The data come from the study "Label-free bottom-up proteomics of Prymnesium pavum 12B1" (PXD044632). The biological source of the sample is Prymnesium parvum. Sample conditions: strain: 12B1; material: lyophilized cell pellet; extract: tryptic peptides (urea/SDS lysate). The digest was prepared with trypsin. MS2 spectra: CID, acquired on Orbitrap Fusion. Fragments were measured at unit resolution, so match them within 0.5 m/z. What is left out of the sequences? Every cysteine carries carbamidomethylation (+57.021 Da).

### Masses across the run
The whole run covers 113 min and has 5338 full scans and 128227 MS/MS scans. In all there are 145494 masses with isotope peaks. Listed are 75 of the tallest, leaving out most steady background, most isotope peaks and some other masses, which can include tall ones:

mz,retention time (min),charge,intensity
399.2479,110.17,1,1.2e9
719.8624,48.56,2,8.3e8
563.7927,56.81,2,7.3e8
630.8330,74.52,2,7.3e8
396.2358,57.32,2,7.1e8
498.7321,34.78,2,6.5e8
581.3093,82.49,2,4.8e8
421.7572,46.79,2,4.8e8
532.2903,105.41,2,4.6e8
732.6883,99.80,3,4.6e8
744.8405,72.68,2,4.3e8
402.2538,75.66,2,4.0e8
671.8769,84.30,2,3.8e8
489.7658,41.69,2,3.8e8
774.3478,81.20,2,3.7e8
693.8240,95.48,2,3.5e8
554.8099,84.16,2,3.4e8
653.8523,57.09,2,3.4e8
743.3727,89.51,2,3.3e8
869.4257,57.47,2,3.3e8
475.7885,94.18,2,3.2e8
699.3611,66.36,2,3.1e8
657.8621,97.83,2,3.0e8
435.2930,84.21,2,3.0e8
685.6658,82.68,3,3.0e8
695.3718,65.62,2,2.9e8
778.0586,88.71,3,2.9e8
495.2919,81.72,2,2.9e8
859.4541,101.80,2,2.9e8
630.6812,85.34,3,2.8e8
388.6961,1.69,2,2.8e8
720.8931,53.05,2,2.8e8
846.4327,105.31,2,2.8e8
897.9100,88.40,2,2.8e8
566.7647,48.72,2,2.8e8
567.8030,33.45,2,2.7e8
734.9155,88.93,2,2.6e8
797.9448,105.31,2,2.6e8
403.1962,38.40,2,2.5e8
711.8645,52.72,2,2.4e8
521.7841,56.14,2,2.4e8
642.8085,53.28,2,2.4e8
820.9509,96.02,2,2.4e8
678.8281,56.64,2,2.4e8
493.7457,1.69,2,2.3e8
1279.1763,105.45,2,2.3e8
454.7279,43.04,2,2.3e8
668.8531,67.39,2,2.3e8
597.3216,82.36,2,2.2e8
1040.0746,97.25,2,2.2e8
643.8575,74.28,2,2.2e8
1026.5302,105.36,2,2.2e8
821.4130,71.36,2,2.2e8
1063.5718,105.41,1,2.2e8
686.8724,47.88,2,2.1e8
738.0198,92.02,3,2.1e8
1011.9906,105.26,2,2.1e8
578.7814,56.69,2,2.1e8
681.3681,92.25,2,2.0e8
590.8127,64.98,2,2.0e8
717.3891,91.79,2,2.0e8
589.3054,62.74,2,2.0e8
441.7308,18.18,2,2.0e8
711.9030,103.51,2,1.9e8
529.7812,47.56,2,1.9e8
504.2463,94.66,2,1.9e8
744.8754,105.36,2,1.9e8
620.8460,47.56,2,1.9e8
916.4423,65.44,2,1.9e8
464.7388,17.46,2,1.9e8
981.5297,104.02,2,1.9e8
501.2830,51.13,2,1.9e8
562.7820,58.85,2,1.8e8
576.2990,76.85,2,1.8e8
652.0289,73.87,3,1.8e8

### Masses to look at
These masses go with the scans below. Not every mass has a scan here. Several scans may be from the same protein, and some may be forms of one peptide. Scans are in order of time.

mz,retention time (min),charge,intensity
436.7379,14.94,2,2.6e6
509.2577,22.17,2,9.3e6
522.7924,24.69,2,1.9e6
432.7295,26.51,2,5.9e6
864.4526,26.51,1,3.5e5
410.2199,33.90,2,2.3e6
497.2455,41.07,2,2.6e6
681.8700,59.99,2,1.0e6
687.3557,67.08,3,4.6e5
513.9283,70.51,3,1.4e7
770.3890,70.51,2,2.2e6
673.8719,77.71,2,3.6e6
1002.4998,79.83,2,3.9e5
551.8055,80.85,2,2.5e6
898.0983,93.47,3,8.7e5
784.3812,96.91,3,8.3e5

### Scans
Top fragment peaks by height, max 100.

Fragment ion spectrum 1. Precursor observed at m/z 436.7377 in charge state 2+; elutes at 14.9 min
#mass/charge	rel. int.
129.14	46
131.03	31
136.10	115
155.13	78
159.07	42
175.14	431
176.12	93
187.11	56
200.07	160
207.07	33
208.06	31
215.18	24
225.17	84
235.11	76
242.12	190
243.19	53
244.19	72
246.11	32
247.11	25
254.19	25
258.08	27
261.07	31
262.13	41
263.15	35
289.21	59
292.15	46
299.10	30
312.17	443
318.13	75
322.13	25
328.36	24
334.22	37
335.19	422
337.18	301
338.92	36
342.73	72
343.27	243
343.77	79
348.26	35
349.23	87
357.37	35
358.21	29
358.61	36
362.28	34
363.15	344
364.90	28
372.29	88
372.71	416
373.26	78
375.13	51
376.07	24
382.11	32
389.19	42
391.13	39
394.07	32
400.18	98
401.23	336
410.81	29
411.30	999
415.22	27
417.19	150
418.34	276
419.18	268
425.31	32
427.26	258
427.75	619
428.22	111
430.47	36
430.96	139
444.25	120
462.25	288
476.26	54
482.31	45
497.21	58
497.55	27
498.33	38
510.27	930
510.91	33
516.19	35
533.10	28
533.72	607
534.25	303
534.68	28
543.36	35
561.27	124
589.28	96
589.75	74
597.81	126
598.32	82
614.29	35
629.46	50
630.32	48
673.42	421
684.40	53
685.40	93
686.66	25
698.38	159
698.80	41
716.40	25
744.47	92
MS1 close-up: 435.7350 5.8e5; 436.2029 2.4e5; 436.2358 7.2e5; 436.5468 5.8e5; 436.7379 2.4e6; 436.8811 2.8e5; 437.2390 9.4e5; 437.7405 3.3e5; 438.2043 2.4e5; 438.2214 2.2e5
Likeliest peptide: AGAYVVHR (0.99)
Ions assigned:
mz,ion
129.14,b2
136.10,imm. Y
175.14,y1
200.07,b3
312.17,y2
337.18,y5++
363.15,b4
372.71,y6++
401.23,y7++
411.30,y3
427.75,prec-H2O++
444.25,b5-H2O
462.25,b5
510.27,y4
543.36,b6-H2O
561.27,b6
673.42,y5
698.38,b7
744.47,y6

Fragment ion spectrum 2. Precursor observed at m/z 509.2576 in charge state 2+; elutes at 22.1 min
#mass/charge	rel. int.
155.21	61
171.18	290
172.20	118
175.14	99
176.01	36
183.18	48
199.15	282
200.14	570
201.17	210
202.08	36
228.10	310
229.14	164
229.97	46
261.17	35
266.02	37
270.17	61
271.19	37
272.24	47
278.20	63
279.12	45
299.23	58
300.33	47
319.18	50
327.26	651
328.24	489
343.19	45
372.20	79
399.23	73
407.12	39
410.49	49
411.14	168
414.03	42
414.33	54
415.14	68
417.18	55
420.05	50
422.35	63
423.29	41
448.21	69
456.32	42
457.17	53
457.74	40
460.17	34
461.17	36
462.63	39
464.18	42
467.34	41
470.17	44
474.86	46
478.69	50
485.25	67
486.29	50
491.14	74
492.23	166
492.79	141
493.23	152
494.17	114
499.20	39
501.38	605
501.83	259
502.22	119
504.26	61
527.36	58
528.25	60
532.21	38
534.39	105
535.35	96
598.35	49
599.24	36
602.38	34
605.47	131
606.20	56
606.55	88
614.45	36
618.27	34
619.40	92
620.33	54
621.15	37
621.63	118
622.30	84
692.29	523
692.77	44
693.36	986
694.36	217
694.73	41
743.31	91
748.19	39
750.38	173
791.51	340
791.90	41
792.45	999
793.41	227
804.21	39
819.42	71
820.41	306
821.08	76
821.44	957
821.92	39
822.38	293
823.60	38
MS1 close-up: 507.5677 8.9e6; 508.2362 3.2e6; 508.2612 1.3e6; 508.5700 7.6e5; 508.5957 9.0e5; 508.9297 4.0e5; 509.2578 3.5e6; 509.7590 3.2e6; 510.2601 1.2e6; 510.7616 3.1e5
Likeliest peptide: VVAEQANMR (0.90)
Ions assigned:
mz,ion
171.18,a2
175.14,y1
199.15,b2
270.17,b3
399.23,b4
527.36,b5
598.35,b6
619.40,y5
819.42,y7

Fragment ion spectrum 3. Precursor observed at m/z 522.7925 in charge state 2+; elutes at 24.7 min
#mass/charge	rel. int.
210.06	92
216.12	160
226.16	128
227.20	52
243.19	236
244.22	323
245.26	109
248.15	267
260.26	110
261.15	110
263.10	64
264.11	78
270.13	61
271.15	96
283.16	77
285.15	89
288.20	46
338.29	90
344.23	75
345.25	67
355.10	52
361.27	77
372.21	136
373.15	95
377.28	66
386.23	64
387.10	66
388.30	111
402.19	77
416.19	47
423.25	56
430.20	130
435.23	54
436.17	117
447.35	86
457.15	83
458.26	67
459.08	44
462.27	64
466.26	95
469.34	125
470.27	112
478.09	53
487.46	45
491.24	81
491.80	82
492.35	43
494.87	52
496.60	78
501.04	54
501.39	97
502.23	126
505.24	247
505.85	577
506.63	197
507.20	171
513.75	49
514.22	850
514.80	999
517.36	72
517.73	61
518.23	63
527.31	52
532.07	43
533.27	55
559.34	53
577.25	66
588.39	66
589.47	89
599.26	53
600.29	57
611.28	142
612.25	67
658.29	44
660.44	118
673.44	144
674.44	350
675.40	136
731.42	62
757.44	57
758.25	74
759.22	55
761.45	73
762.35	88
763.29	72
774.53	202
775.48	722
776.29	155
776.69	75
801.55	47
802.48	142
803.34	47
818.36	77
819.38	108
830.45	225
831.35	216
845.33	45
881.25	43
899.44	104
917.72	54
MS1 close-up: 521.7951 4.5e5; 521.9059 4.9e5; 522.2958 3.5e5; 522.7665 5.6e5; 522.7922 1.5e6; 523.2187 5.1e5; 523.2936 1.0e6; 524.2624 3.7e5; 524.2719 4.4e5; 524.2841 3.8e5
Likeliest peptide: GGGVTFGPKPK (0.99)
Ions assigned:
mz,ion
226.16,y2-H2O
243.19,a4
244.22,y2
271.15,b4
344.23,a5
372.21,b5 or y3
469.34,y4
514.22,prec-H2O++
673.44,y6
757.44,y7-NH3
774.53,y7
801.55,b9

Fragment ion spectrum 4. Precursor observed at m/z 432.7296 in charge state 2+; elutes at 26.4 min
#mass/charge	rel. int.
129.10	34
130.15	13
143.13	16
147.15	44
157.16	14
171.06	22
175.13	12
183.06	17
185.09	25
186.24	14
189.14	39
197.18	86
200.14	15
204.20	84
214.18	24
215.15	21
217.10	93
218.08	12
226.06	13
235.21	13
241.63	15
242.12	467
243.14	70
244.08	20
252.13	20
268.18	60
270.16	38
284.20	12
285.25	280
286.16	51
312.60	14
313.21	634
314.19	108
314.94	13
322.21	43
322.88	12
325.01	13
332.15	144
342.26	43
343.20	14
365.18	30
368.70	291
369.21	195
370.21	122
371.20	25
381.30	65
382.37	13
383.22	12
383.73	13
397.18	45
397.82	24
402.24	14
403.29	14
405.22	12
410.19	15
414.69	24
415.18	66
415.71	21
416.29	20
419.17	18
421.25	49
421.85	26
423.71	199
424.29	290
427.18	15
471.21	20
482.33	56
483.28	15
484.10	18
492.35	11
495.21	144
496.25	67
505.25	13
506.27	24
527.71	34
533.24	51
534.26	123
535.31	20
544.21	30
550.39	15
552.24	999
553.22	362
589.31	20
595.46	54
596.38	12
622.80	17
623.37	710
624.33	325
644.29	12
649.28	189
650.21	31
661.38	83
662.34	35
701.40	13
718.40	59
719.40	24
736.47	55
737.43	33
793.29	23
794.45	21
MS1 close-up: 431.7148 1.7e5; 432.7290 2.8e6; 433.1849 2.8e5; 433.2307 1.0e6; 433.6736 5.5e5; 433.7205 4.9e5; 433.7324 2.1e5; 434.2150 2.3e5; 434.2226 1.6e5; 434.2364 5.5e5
Likeliest peptide: AGLAGYQGK (0.99)
Ions assigned:
mz,ion
147.15,y1
204.20,y2
214.18,a3
242.12,b3
313.21,b4
332.15,y3
342.26,a5
368.70,y7++
370.21,b5
371.20,b5 isotope
397.18,y8++
423.71,prec-H2O++
495.21,y4
533.24,b6
534.26,y5-H2O
535.31,y5-H2O isotope
552.24,y5
553.22,y5 isotope
623.37,y6
624.33,y6 isotope
661.38,b7
662.34,b7 isotope
718.40,b8
736.47,y7
737.43,y7 isotope

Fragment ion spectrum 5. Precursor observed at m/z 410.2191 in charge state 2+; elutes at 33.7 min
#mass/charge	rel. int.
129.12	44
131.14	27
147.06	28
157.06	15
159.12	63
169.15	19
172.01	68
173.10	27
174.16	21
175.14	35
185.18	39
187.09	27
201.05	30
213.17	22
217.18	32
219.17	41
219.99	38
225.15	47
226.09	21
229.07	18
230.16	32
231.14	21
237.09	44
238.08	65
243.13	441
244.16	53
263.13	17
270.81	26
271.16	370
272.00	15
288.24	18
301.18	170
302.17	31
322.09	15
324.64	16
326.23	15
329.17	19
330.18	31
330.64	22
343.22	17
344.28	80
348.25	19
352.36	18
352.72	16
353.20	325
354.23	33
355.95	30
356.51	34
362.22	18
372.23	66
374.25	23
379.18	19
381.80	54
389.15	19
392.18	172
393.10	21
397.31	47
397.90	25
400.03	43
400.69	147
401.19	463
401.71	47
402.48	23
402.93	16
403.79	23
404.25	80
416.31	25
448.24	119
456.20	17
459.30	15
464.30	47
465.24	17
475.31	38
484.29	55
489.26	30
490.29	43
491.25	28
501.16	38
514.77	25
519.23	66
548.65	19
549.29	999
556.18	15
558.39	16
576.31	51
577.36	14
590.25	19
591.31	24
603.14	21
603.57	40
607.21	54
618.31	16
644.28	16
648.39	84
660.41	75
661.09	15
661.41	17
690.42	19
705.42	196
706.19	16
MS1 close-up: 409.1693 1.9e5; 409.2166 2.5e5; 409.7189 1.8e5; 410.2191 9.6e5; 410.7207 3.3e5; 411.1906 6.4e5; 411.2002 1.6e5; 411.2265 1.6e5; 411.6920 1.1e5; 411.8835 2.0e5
Against scan 3, this peptide measures about 225.15 Da lighter. The peaks in common include scan 3's b4 and y2. Shifted by that mass: scan 3's b9 to 576.31 (b7 here), y6 to 448.24 (y4 here), y7 to 549.29 (y5 here).
Likeliest peptide: GGGVTFGPK (0.99)
Ions assigned:
mz,ion
129.12,y1-H2O
147.06,y1
172.01,b3
243.13,a4
244.16,y2
271.16,b4
301.18,y3
353.20,y7++
372.23,b5
401.19,prec-H2O++
448.24,y4
519.23,b6
549.29,y5
576.31,b7
577.36,b7 isotope
648.39,y6
705.42,y7

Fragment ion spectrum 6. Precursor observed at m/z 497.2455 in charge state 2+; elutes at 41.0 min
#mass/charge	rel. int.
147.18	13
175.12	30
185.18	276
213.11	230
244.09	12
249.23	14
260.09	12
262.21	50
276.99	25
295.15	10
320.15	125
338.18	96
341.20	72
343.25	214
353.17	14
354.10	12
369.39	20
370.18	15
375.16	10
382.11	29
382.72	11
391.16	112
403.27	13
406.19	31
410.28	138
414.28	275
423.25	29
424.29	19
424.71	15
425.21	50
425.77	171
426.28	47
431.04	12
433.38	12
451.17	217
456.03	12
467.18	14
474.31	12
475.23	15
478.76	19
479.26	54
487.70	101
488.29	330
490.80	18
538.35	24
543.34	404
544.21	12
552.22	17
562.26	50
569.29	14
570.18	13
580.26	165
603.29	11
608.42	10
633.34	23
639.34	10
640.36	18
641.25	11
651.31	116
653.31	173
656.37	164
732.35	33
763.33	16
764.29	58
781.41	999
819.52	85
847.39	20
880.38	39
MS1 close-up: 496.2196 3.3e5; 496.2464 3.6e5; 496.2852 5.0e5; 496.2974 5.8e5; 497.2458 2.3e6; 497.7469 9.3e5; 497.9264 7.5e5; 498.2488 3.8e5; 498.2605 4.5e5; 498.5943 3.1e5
Likeliest peptide: LVQDFEDK (0.99)
Ions assigned:
mz,ion
185.18,a2
213.11,b2
262.21,y2
341.20,b3
391.16,y3
488.29,prec-H2O++
538.35,y4
653.31,y5
732.35,b6
764.29,y6-NH3
781.41,y6
880.38,y7

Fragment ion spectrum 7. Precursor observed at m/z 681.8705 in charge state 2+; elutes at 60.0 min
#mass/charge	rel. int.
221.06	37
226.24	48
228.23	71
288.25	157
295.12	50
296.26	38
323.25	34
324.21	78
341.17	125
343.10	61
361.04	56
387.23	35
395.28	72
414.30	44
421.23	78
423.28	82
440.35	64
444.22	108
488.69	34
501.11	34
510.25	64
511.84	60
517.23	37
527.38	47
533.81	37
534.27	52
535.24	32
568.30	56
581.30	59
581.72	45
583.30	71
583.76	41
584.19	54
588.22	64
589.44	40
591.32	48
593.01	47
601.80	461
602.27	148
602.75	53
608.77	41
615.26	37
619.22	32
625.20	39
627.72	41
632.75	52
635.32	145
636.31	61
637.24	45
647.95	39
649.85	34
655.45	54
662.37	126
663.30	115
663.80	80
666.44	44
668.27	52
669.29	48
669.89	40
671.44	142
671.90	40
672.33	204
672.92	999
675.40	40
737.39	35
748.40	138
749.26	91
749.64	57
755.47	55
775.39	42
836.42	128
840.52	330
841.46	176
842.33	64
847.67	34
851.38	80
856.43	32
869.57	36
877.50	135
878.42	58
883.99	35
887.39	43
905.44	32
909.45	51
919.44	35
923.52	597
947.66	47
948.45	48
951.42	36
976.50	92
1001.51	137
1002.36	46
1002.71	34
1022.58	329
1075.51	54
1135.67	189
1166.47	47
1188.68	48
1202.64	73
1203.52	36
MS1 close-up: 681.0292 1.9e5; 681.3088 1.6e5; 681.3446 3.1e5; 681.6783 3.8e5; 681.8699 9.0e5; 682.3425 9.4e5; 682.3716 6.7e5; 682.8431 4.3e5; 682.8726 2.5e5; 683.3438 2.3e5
Likeliest peptide: QVIVSSSAM[Oxidation]GVLR (0.99)
Ions assigned:
mz,ion
228.23,b2
288.25,y2
323.25,b3-H2O
324.21,b3-NH3
341.17,b3
387.23,y3
423.28,b4-NH3
440.35,b4
444.22,y4
510.25,b5-NH3
527.38,b5
591.32,y5
662.37,y6
672.92,prec-H2O++
755.47,b8-NH3
836.42,y8
905.44,y9-H2O
919.44,b9
923.52,y9
976.50,b10
1022.58,y10
1075.51,b11
1135.67,y11
1188.68,b12

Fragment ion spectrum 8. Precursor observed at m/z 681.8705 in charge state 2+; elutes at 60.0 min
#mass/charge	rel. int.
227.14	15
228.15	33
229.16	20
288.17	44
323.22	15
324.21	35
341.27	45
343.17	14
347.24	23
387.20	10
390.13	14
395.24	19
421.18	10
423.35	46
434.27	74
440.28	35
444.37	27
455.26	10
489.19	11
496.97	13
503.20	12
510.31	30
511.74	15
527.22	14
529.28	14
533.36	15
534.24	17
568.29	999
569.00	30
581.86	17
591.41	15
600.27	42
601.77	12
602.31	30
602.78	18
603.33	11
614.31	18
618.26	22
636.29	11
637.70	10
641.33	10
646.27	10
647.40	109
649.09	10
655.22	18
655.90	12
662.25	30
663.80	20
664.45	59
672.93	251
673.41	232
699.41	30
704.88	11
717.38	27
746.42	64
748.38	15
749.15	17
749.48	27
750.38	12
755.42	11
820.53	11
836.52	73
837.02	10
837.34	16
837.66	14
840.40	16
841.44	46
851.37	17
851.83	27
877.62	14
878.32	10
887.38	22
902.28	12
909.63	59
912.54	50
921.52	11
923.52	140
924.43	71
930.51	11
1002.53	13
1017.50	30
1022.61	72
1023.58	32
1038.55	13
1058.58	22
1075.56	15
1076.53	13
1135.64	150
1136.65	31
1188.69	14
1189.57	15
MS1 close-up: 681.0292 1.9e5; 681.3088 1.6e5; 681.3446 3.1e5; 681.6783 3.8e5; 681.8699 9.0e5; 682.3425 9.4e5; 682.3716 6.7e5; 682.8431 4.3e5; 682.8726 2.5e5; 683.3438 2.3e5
Same precursor as scan 7 and at about the same time. Shared peaks include scan 7's b4, y2, y4, y6, y8, y9, y10 and y11.
Likeliest peptide: QVIVSSSAM[Oxidation]GVLR (0.99)
Ions assigned:
mz,ion
228.15,b2
288.17,y2
324.21,b3-NH3
341.27,b3
423.35,b4-NH3
440.28,b4
444.37,y4
510.31,b5-NH3
568.29,y11++
662.25,y6
672.93,prec-H2O++
749.48,y7
750.38,y7 isotope
836.52,y8
923.52,y9
924.43,y9 isotope
1022.61,y10
1023.58,y10 isotope
1058.58,b11-NH3
1135.64,y11
1136.65,y11 isotope

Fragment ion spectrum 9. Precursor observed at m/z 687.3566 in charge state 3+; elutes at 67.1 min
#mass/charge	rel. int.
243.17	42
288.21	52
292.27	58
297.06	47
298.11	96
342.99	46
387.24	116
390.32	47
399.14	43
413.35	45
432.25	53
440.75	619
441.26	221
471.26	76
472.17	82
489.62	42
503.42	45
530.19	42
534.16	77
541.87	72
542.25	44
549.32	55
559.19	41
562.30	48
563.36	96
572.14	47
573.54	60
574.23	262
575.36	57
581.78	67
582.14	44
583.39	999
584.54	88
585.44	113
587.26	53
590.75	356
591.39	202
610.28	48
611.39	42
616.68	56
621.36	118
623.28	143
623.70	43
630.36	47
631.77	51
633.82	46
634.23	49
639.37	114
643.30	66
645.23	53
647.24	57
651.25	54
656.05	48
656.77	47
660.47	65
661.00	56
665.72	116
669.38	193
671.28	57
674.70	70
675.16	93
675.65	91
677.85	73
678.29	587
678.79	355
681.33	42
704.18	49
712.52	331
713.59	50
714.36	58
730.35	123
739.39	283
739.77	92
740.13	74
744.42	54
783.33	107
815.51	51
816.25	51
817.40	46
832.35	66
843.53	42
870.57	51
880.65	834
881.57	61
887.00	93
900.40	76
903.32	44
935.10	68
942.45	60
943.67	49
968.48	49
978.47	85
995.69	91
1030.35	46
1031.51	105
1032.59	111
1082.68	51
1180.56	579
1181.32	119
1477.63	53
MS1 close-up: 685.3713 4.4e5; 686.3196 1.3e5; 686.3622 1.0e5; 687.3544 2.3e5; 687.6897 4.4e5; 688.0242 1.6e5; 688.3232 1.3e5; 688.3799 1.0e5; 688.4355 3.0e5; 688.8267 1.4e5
Likeliest peptide: LLHPASETESDPAEPVVLR (0.99)
Ions assigned:
mz,ion
288.21,y2
387.24,y3
440.75,y8++
541.87,y10++
583.39,y5
584.54,y5 isotope
590.75,b11++
639.37,b12++
665.72,b13-H2O++
675.16,b13++
712.52,y6
713.59,y6 isotope
730.35,b7-H2O or b14-H2O++
739.39,b14++
783.33,y7
880.65,y8
881.57,y8 isotope
887.00,b17++
978.47,b9
995.69,y9
1082.68,y10
1180.56,b11
1477.63,b14

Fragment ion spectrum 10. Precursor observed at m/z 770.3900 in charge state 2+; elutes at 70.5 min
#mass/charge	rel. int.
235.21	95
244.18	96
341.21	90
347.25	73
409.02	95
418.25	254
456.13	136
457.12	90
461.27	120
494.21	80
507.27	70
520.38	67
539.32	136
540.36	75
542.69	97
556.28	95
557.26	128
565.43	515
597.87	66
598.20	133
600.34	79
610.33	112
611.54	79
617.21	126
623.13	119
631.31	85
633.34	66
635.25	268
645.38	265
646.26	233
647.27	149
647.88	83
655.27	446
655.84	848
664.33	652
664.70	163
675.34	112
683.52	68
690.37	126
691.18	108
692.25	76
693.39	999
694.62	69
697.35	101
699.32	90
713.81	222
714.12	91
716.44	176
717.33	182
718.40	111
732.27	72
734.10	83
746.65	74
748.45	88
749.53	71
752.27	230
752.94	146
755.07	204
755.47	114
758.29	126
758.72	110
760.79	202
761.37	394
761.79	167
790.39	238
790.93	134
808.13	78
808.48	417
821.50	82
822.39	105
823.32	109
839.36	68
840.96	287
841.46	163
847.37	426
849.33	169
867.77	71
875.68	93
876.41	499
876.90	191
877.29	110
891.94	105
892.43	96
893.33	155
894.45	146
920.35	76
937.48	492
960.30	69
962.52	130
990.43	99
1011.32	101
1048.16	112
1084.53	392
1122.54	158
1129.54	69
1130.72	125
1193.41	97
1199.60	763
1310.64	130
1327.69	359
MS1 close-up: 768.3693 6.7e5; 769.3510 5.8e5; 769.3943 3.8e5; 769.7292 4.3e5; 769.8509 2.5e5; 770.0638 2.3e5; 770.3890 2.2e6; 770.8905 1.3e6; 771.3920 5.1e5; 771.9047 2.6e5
Compared with scan 6, the neutral mass is about 546.29 Da heavier. Shared peaks include that scan's b3 and b6. Shifted by that mass: that scan's y2 to 808.48 (y7 here), y3 to 937.48 (y8 here), y4 to 1084.53 (y9 here), y5 to 1199.60 (y10 here), y6 to 1327.69 (y11 here).
Likeliest peptide: LVQDFEDKFATAR (0.99)
Ions assigned:
mz,ion
341.21,b3
347.25,y3
418.25,y4
456.13,b4
565.43,y5
600.34,y10++
664.33,y11++
683.52,b12++
693.39,y6
732.27,b6
761.37,prec-H2O++
790.39,y7-H2O
808.48,y7
847.37,b7
937.48,y8
1084.53,y9
1122.54,b9
1199.60,y10
1310.64,y11-NH3
1327.69,y11

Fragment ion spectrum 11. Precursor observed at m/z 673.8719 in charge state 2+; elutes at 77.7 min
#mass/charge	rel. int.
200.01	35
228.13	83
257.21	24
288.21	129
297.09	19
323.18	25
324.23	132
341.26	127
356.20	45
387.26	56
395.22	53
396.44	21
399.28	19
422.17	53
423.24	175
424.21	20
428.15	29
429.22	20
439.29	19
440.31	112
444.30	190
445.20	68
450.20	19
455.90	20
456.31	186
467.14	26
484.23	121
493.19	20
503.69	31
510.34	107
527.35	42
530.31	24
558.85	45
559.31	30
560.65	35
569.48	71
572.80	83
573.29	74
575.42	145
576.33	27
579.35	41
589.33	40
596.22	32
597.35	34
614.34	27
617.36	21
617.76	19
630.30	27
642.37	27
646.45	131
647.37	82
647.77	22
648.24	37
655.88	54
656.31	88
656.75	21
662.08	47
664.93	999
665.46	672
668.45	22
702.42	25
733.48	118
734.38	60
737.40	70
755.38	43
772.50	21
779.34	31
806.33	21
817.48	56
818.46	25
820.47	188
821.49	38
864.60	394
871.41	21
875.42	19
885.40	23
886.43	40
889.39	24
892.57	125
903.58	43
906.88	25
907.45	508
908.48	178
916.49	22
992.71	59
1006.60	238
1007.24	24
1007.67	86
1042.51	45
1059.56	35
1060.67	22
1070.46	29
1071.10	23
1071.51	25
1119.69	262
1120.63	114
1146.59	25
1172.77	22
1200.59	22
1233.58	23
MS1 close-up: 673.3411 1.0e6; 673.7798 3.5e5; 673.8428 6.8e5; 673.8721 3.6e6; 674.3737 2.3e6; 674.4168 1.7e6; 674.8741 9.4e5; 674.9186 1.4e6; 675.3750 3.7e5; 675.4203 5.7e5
Relative to scan 7, the neutral mass is about 16.00 Da lighter. Shared peaks include that scan's b2, b3, b4, b5, y2, y3 and y4. Shifted by that mass: scan 7's b9 to 903.58, b11 to 1059.56, b12 to 1172.77, y5 to 575.42, y6 to 646.45.
Likeliest peptide: QVIVSSSAMGVLR (0.99)
Ions assigned:
mz,ion
228.13,b2
288.21,y2
323.18,b3-H2O
324.23,b3-NH3
341.26,b3
387.26,y3
423.24,b4-NH3
424.21,b4-NH3 isotope
440.31,b4
444.30,y4
445.20,y4 isotope
510.34,b5-NH3
527.35,b5
575.42,y5
576.33,y5 isotope
597.35,b6-NH3
614.34,b6
646.45,y6
664.93,prec-H2O++
733.48,y7
734.38,y7 isotope
755.38,b8-NH3
772.50,b8
820.47,y8
821.49,y8 isotope
885.40,b9-H2O
886.43,b9-NH3
889.39,y9-H2O
903.58,b9
907.45,y9
908.48,y9 isotope
1006.60,y10
1042.51,b11-NH3
1059.56,b11
1060.67,b11 isotope
1119.69,y11
1120.63,y11 isotope
1172.77,b12

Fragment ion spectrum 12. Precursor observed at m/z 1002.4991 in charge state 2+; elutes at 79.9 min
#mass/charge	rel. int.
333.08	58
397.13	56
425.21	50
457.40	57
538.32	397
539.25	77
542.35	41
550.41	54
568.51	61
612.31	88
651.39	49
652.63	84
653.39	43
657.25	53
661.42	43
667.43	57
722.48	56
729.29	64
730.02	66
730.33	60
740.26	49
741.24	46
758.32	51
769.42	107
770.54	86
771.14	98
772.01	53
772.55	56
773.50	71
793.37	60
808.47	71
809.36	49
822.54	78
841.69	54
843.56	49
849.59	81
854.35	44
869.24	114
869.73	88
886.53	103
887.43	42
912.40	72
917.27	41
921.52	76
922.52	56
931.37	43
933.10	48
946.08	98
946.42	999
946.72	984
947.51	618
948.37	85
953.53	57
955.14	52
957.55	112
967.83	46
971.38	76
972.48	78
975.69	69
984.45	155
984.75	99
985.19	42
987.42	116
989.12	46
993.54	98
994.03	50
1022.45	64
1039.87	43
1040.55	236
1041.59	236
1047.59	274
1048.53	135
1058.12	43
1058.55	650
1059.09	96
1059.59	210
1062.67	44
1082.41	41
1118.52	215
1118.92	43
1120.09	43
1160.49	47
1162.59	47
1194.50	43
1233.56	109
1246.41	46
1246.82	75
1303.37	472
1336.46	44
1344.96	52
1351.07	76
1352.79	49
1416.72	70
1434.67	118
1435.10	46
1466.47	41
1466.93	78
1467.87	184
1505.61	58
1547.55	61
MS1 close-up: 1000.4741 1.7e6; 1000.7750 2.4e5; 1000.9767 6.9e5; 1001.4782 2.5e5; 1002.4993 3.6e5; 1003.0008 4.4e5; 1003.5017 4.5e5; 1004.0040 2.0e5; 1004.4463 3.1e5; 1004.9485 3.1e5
Likeliest peptide: AQEQLSTQATPPTISFER (0.99)
Ions assigned:
mz,ion
457.40,b4
538.32,y4
539.25,y4 isotope
542.35,a5
651.39,y5
657.25,b6
740.26,b7-H2O
758.32,b7
849.59,y7
869.24,b8-NH3
886.53,b8
887.43,b8 isotope
946.42,y8
957.55,b9
993.54,prec-H2O++
1040.55,b10-H2O
1041.59,b10-NH3
1047.59,y9
1048.53,y9 isotope
1058.55,b10
1118.52,y10
1246.82,y11
1416.72,y13-H2O
1434.67,y13
1466.93,b14

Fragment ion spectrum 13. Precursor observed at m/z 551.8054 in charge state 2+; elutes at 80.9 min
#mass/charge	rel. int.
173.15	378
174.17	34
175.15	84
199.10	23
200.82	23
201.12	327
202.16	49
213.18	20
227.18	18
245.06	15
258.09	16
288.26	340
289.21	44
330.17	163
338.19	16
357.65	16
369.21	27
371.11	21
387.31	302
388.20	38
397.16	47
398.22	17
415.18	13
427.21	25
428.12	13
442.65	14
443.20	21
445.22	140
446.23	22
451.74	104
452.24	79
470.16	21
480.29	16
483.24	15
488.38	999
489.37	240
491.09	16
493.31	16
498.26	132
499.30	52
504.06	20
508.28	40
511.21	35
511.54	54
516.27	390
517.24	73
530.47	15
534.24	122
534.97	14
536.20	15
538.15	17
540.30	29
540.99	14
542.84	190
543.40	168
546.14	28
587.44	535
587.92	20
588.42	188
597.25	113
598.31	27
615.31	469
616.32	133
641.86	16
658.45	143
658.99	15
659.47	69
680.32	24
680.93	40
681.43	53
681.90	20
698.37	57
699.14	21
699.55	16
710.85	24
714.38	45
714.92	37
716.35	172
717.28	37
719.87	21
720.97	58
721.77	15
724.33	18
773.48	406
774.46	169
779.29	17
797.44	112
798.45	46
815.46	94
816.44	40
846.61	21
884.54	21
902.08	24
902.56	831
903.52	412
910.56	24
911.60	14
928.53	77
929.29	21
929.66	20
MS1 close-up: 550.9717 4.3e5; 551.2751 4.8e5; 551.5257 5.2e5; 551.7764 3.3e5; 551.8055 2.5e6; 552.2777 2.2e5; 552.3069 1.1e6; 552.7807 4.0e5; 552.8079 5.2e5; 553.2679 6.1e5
Likeliest peptide: SLEDAVTVLR (0.99)
Ions assigned:
mz,ion
173.15,a2
175.15,y1
201.12,b2
288.26,y2
330.17,b3
387.31,y3
388.20,y3 isotope
427.21,b4-H2O
445.22,b4
446.23,b4 isotope
451.74,y8++
488.38,y4
489.37,y4 isotope
498.26,b5-H2O
499.30,b5-H2O isotope
508.28,y9++
516.27,b5
517.24,b5 isotope
542.84,prec-H2O++
587.44,y5
597.25,b6-H2O
598.31,b6-H2O isotope
615.31,b6
616.32,b6 isotope
658.45,y6
698.37,b7-H2O
716.35,b7
717.28,b7 isotope
773.48,y7
774.46,y7 isotope
797.44,b8-H2O
798.45,b8-H2O isotope
815.46,b8
816.44,b8 isotope
884.54,y8-H2O
902.56,y8
903.52,y8 isotope
910.56,b9-H2O
911.60,b9-H2O isotope
928.53,b9

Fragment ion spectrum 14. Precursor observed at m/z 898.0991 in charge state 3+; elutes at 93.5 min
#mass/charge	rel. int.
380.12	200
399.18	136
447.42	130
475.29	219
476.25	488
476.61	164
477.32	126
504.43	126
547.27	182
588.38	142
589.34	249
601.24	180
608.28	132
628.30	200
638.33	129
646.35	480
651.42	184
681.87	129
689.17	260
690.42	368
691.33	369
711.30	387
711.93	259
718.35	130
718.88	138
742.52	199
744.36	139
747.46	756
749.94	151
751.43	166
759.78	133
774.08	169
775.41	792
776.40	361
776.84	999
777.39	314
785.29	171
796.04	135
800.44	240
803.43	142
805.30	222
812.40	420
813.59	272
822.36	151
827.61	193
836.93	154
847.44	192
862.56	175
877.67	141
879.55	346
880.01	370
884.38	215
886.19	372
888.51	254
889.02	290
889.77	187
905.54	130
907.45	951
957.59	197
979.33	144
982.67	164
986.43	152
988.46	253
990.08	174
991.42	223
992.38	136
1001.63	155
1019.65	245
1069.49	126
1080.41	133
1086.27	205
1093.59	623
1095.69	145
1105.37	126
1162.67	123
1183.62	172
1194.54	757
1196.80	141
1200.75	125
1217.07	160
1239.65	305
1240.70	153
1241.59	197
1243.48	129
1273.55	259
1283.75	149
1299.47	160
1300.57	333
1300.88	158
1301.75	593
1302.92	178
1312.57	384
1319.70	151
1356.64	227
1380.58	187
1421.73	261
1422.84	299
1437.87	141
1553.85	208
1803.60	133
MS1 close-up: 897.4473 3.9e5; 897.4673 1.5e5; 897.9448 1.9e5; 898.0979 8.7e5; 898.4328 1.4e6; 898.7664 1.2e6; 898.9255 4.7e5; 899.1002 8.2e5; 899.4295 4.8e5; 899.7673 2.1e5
Likeliest peptide: no reliable match

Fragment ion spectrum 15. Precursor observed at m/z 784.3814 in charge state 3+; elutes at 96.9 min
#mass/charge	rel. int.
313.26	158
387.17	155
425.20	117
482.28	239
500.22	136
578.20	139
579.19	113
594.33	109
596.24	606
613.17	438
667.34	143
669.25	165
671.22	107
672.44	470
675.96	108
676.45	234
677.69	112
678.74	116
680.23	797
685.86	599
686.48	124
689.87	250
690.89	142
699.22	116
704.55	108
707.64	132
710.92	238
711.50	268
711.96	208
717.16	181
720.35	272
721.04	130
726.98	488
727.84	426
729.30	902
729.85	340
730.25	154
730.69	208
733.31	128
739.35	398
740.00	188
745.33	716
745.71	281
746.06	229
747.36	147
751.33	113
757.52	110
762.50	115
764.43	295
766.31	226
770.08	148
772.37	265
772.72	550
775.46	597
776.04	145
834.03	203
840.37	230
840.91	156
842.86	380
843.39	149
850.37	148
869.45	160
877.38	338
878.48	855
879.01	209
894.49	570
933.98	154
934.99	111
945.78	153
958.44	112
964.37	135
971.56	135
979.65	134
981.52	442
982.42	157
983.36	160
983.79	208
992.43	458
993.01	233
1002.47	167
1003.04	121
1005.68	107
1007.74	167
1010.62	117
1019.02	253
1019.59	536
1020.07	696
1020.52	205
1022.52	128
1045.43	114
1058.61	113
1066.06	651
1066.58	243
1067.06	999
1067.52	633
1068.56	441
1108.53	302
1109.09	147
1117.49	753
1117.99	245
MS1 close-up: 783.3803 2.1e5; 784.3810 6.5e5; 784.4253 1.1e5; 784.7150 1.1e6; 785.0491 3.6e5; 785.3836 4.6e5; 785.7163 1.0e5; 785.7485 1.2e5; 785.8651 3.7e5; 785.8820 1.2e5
Likeliest peptide: GYFDLANISPGHNGHVPLNETV (0.99)
Ions assigned:
mz,ion
596.24,b5
667.34,b6
672.44,y6
685.86,y13++
729.30,y14++
840.37,b16++
842.86,y16++
878.48,y17++
894.49,b8
945.78,b18++
981.52,b9
982.42,b9 isotope
992.43,y19++
1002.47,b19++
1066.06,y20++
1067.06,b20++
1117.49,b21++

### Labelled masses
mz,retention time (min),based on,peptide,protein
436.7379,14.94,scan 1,AGAYVVHR,Large ribosomal subunit protein uL4c (A0AB34IV52)
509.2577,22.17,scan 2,VVAEQANMR,Large ribosomal subunit protein uL4c (A0AB34IV52)
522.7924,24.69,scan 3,GGGVTFGPKPK,Large ribosomal subunit protein uL4c (A0AB34IV52)
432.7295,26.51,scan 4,AGLAGYQGK,Uncharacterized protein (A0AB34J277)
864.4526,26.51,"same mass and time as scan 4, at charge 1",AGLAGYQGK,Uncharacterized protein (A0AB34J277)
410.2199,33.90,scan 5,GGGVTFGPK,Large ribosomal subunit protein uL4c (A0AB34IV52)
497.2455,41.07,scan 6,LVQDFEDK,Large ribosomal subunit protein uL4c (A0AB34IV52)
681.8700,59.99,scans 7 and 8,QVIVSSSAM[Oxidation]GVLR,Large ribosomal subunit protein uL4c (A0AB34IV52)
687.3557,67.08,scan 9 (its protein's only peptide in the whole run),LLHPASETESDPAEPVVLR,Uncharacterized protein (A0AB34INH2) (rests on one peptide)
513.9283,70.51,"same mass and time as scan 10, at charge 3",LVQDFEDKFATAR,Large ribosomal subunit protein uL4c (A0AB34IV52)
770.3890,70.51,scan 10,LVQDFEDKFATAR,Large ribosomal subunit protein uL4c (A0AB34IV52)
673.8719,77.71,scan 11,QVIVSSSAMGVLR,Large ribosomal subunit protein uL4c (A0AB34IV52)
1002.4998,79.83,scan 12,AQEQLSTQATPPTISFER,cGMP-dependent protein kinase (A0AB34JJR3)
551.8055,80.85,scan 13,SLEDAVTVLR,Transmembrane 9 superfamily member (A0AB34JEW4)
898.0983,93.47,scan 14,unlabelled,-
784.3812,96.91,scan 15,GYFDLANISPGHNGHVPLNETV,Transmembrane 9 superfamily member (A0AB34JEW4)

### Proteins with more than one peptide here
- Scans 1, 2, 3, 5, 6, 7, 8, 10 and 11: 7 peptides of Large ribosomal subunit protein uL4c (AB1Y20_008001, A0AB34IV52). These scans cover residues 61-68, 70-78, 118-128, 156-168 and 228-240 of its 245 residues.
- Scans 13 and 15: 2 peptides of Transmembrane 9 superfamily member (AB1Y20_023645, A0AB34JEW4). These scans cover residues 105-114 and 189-210 of its 210 residues.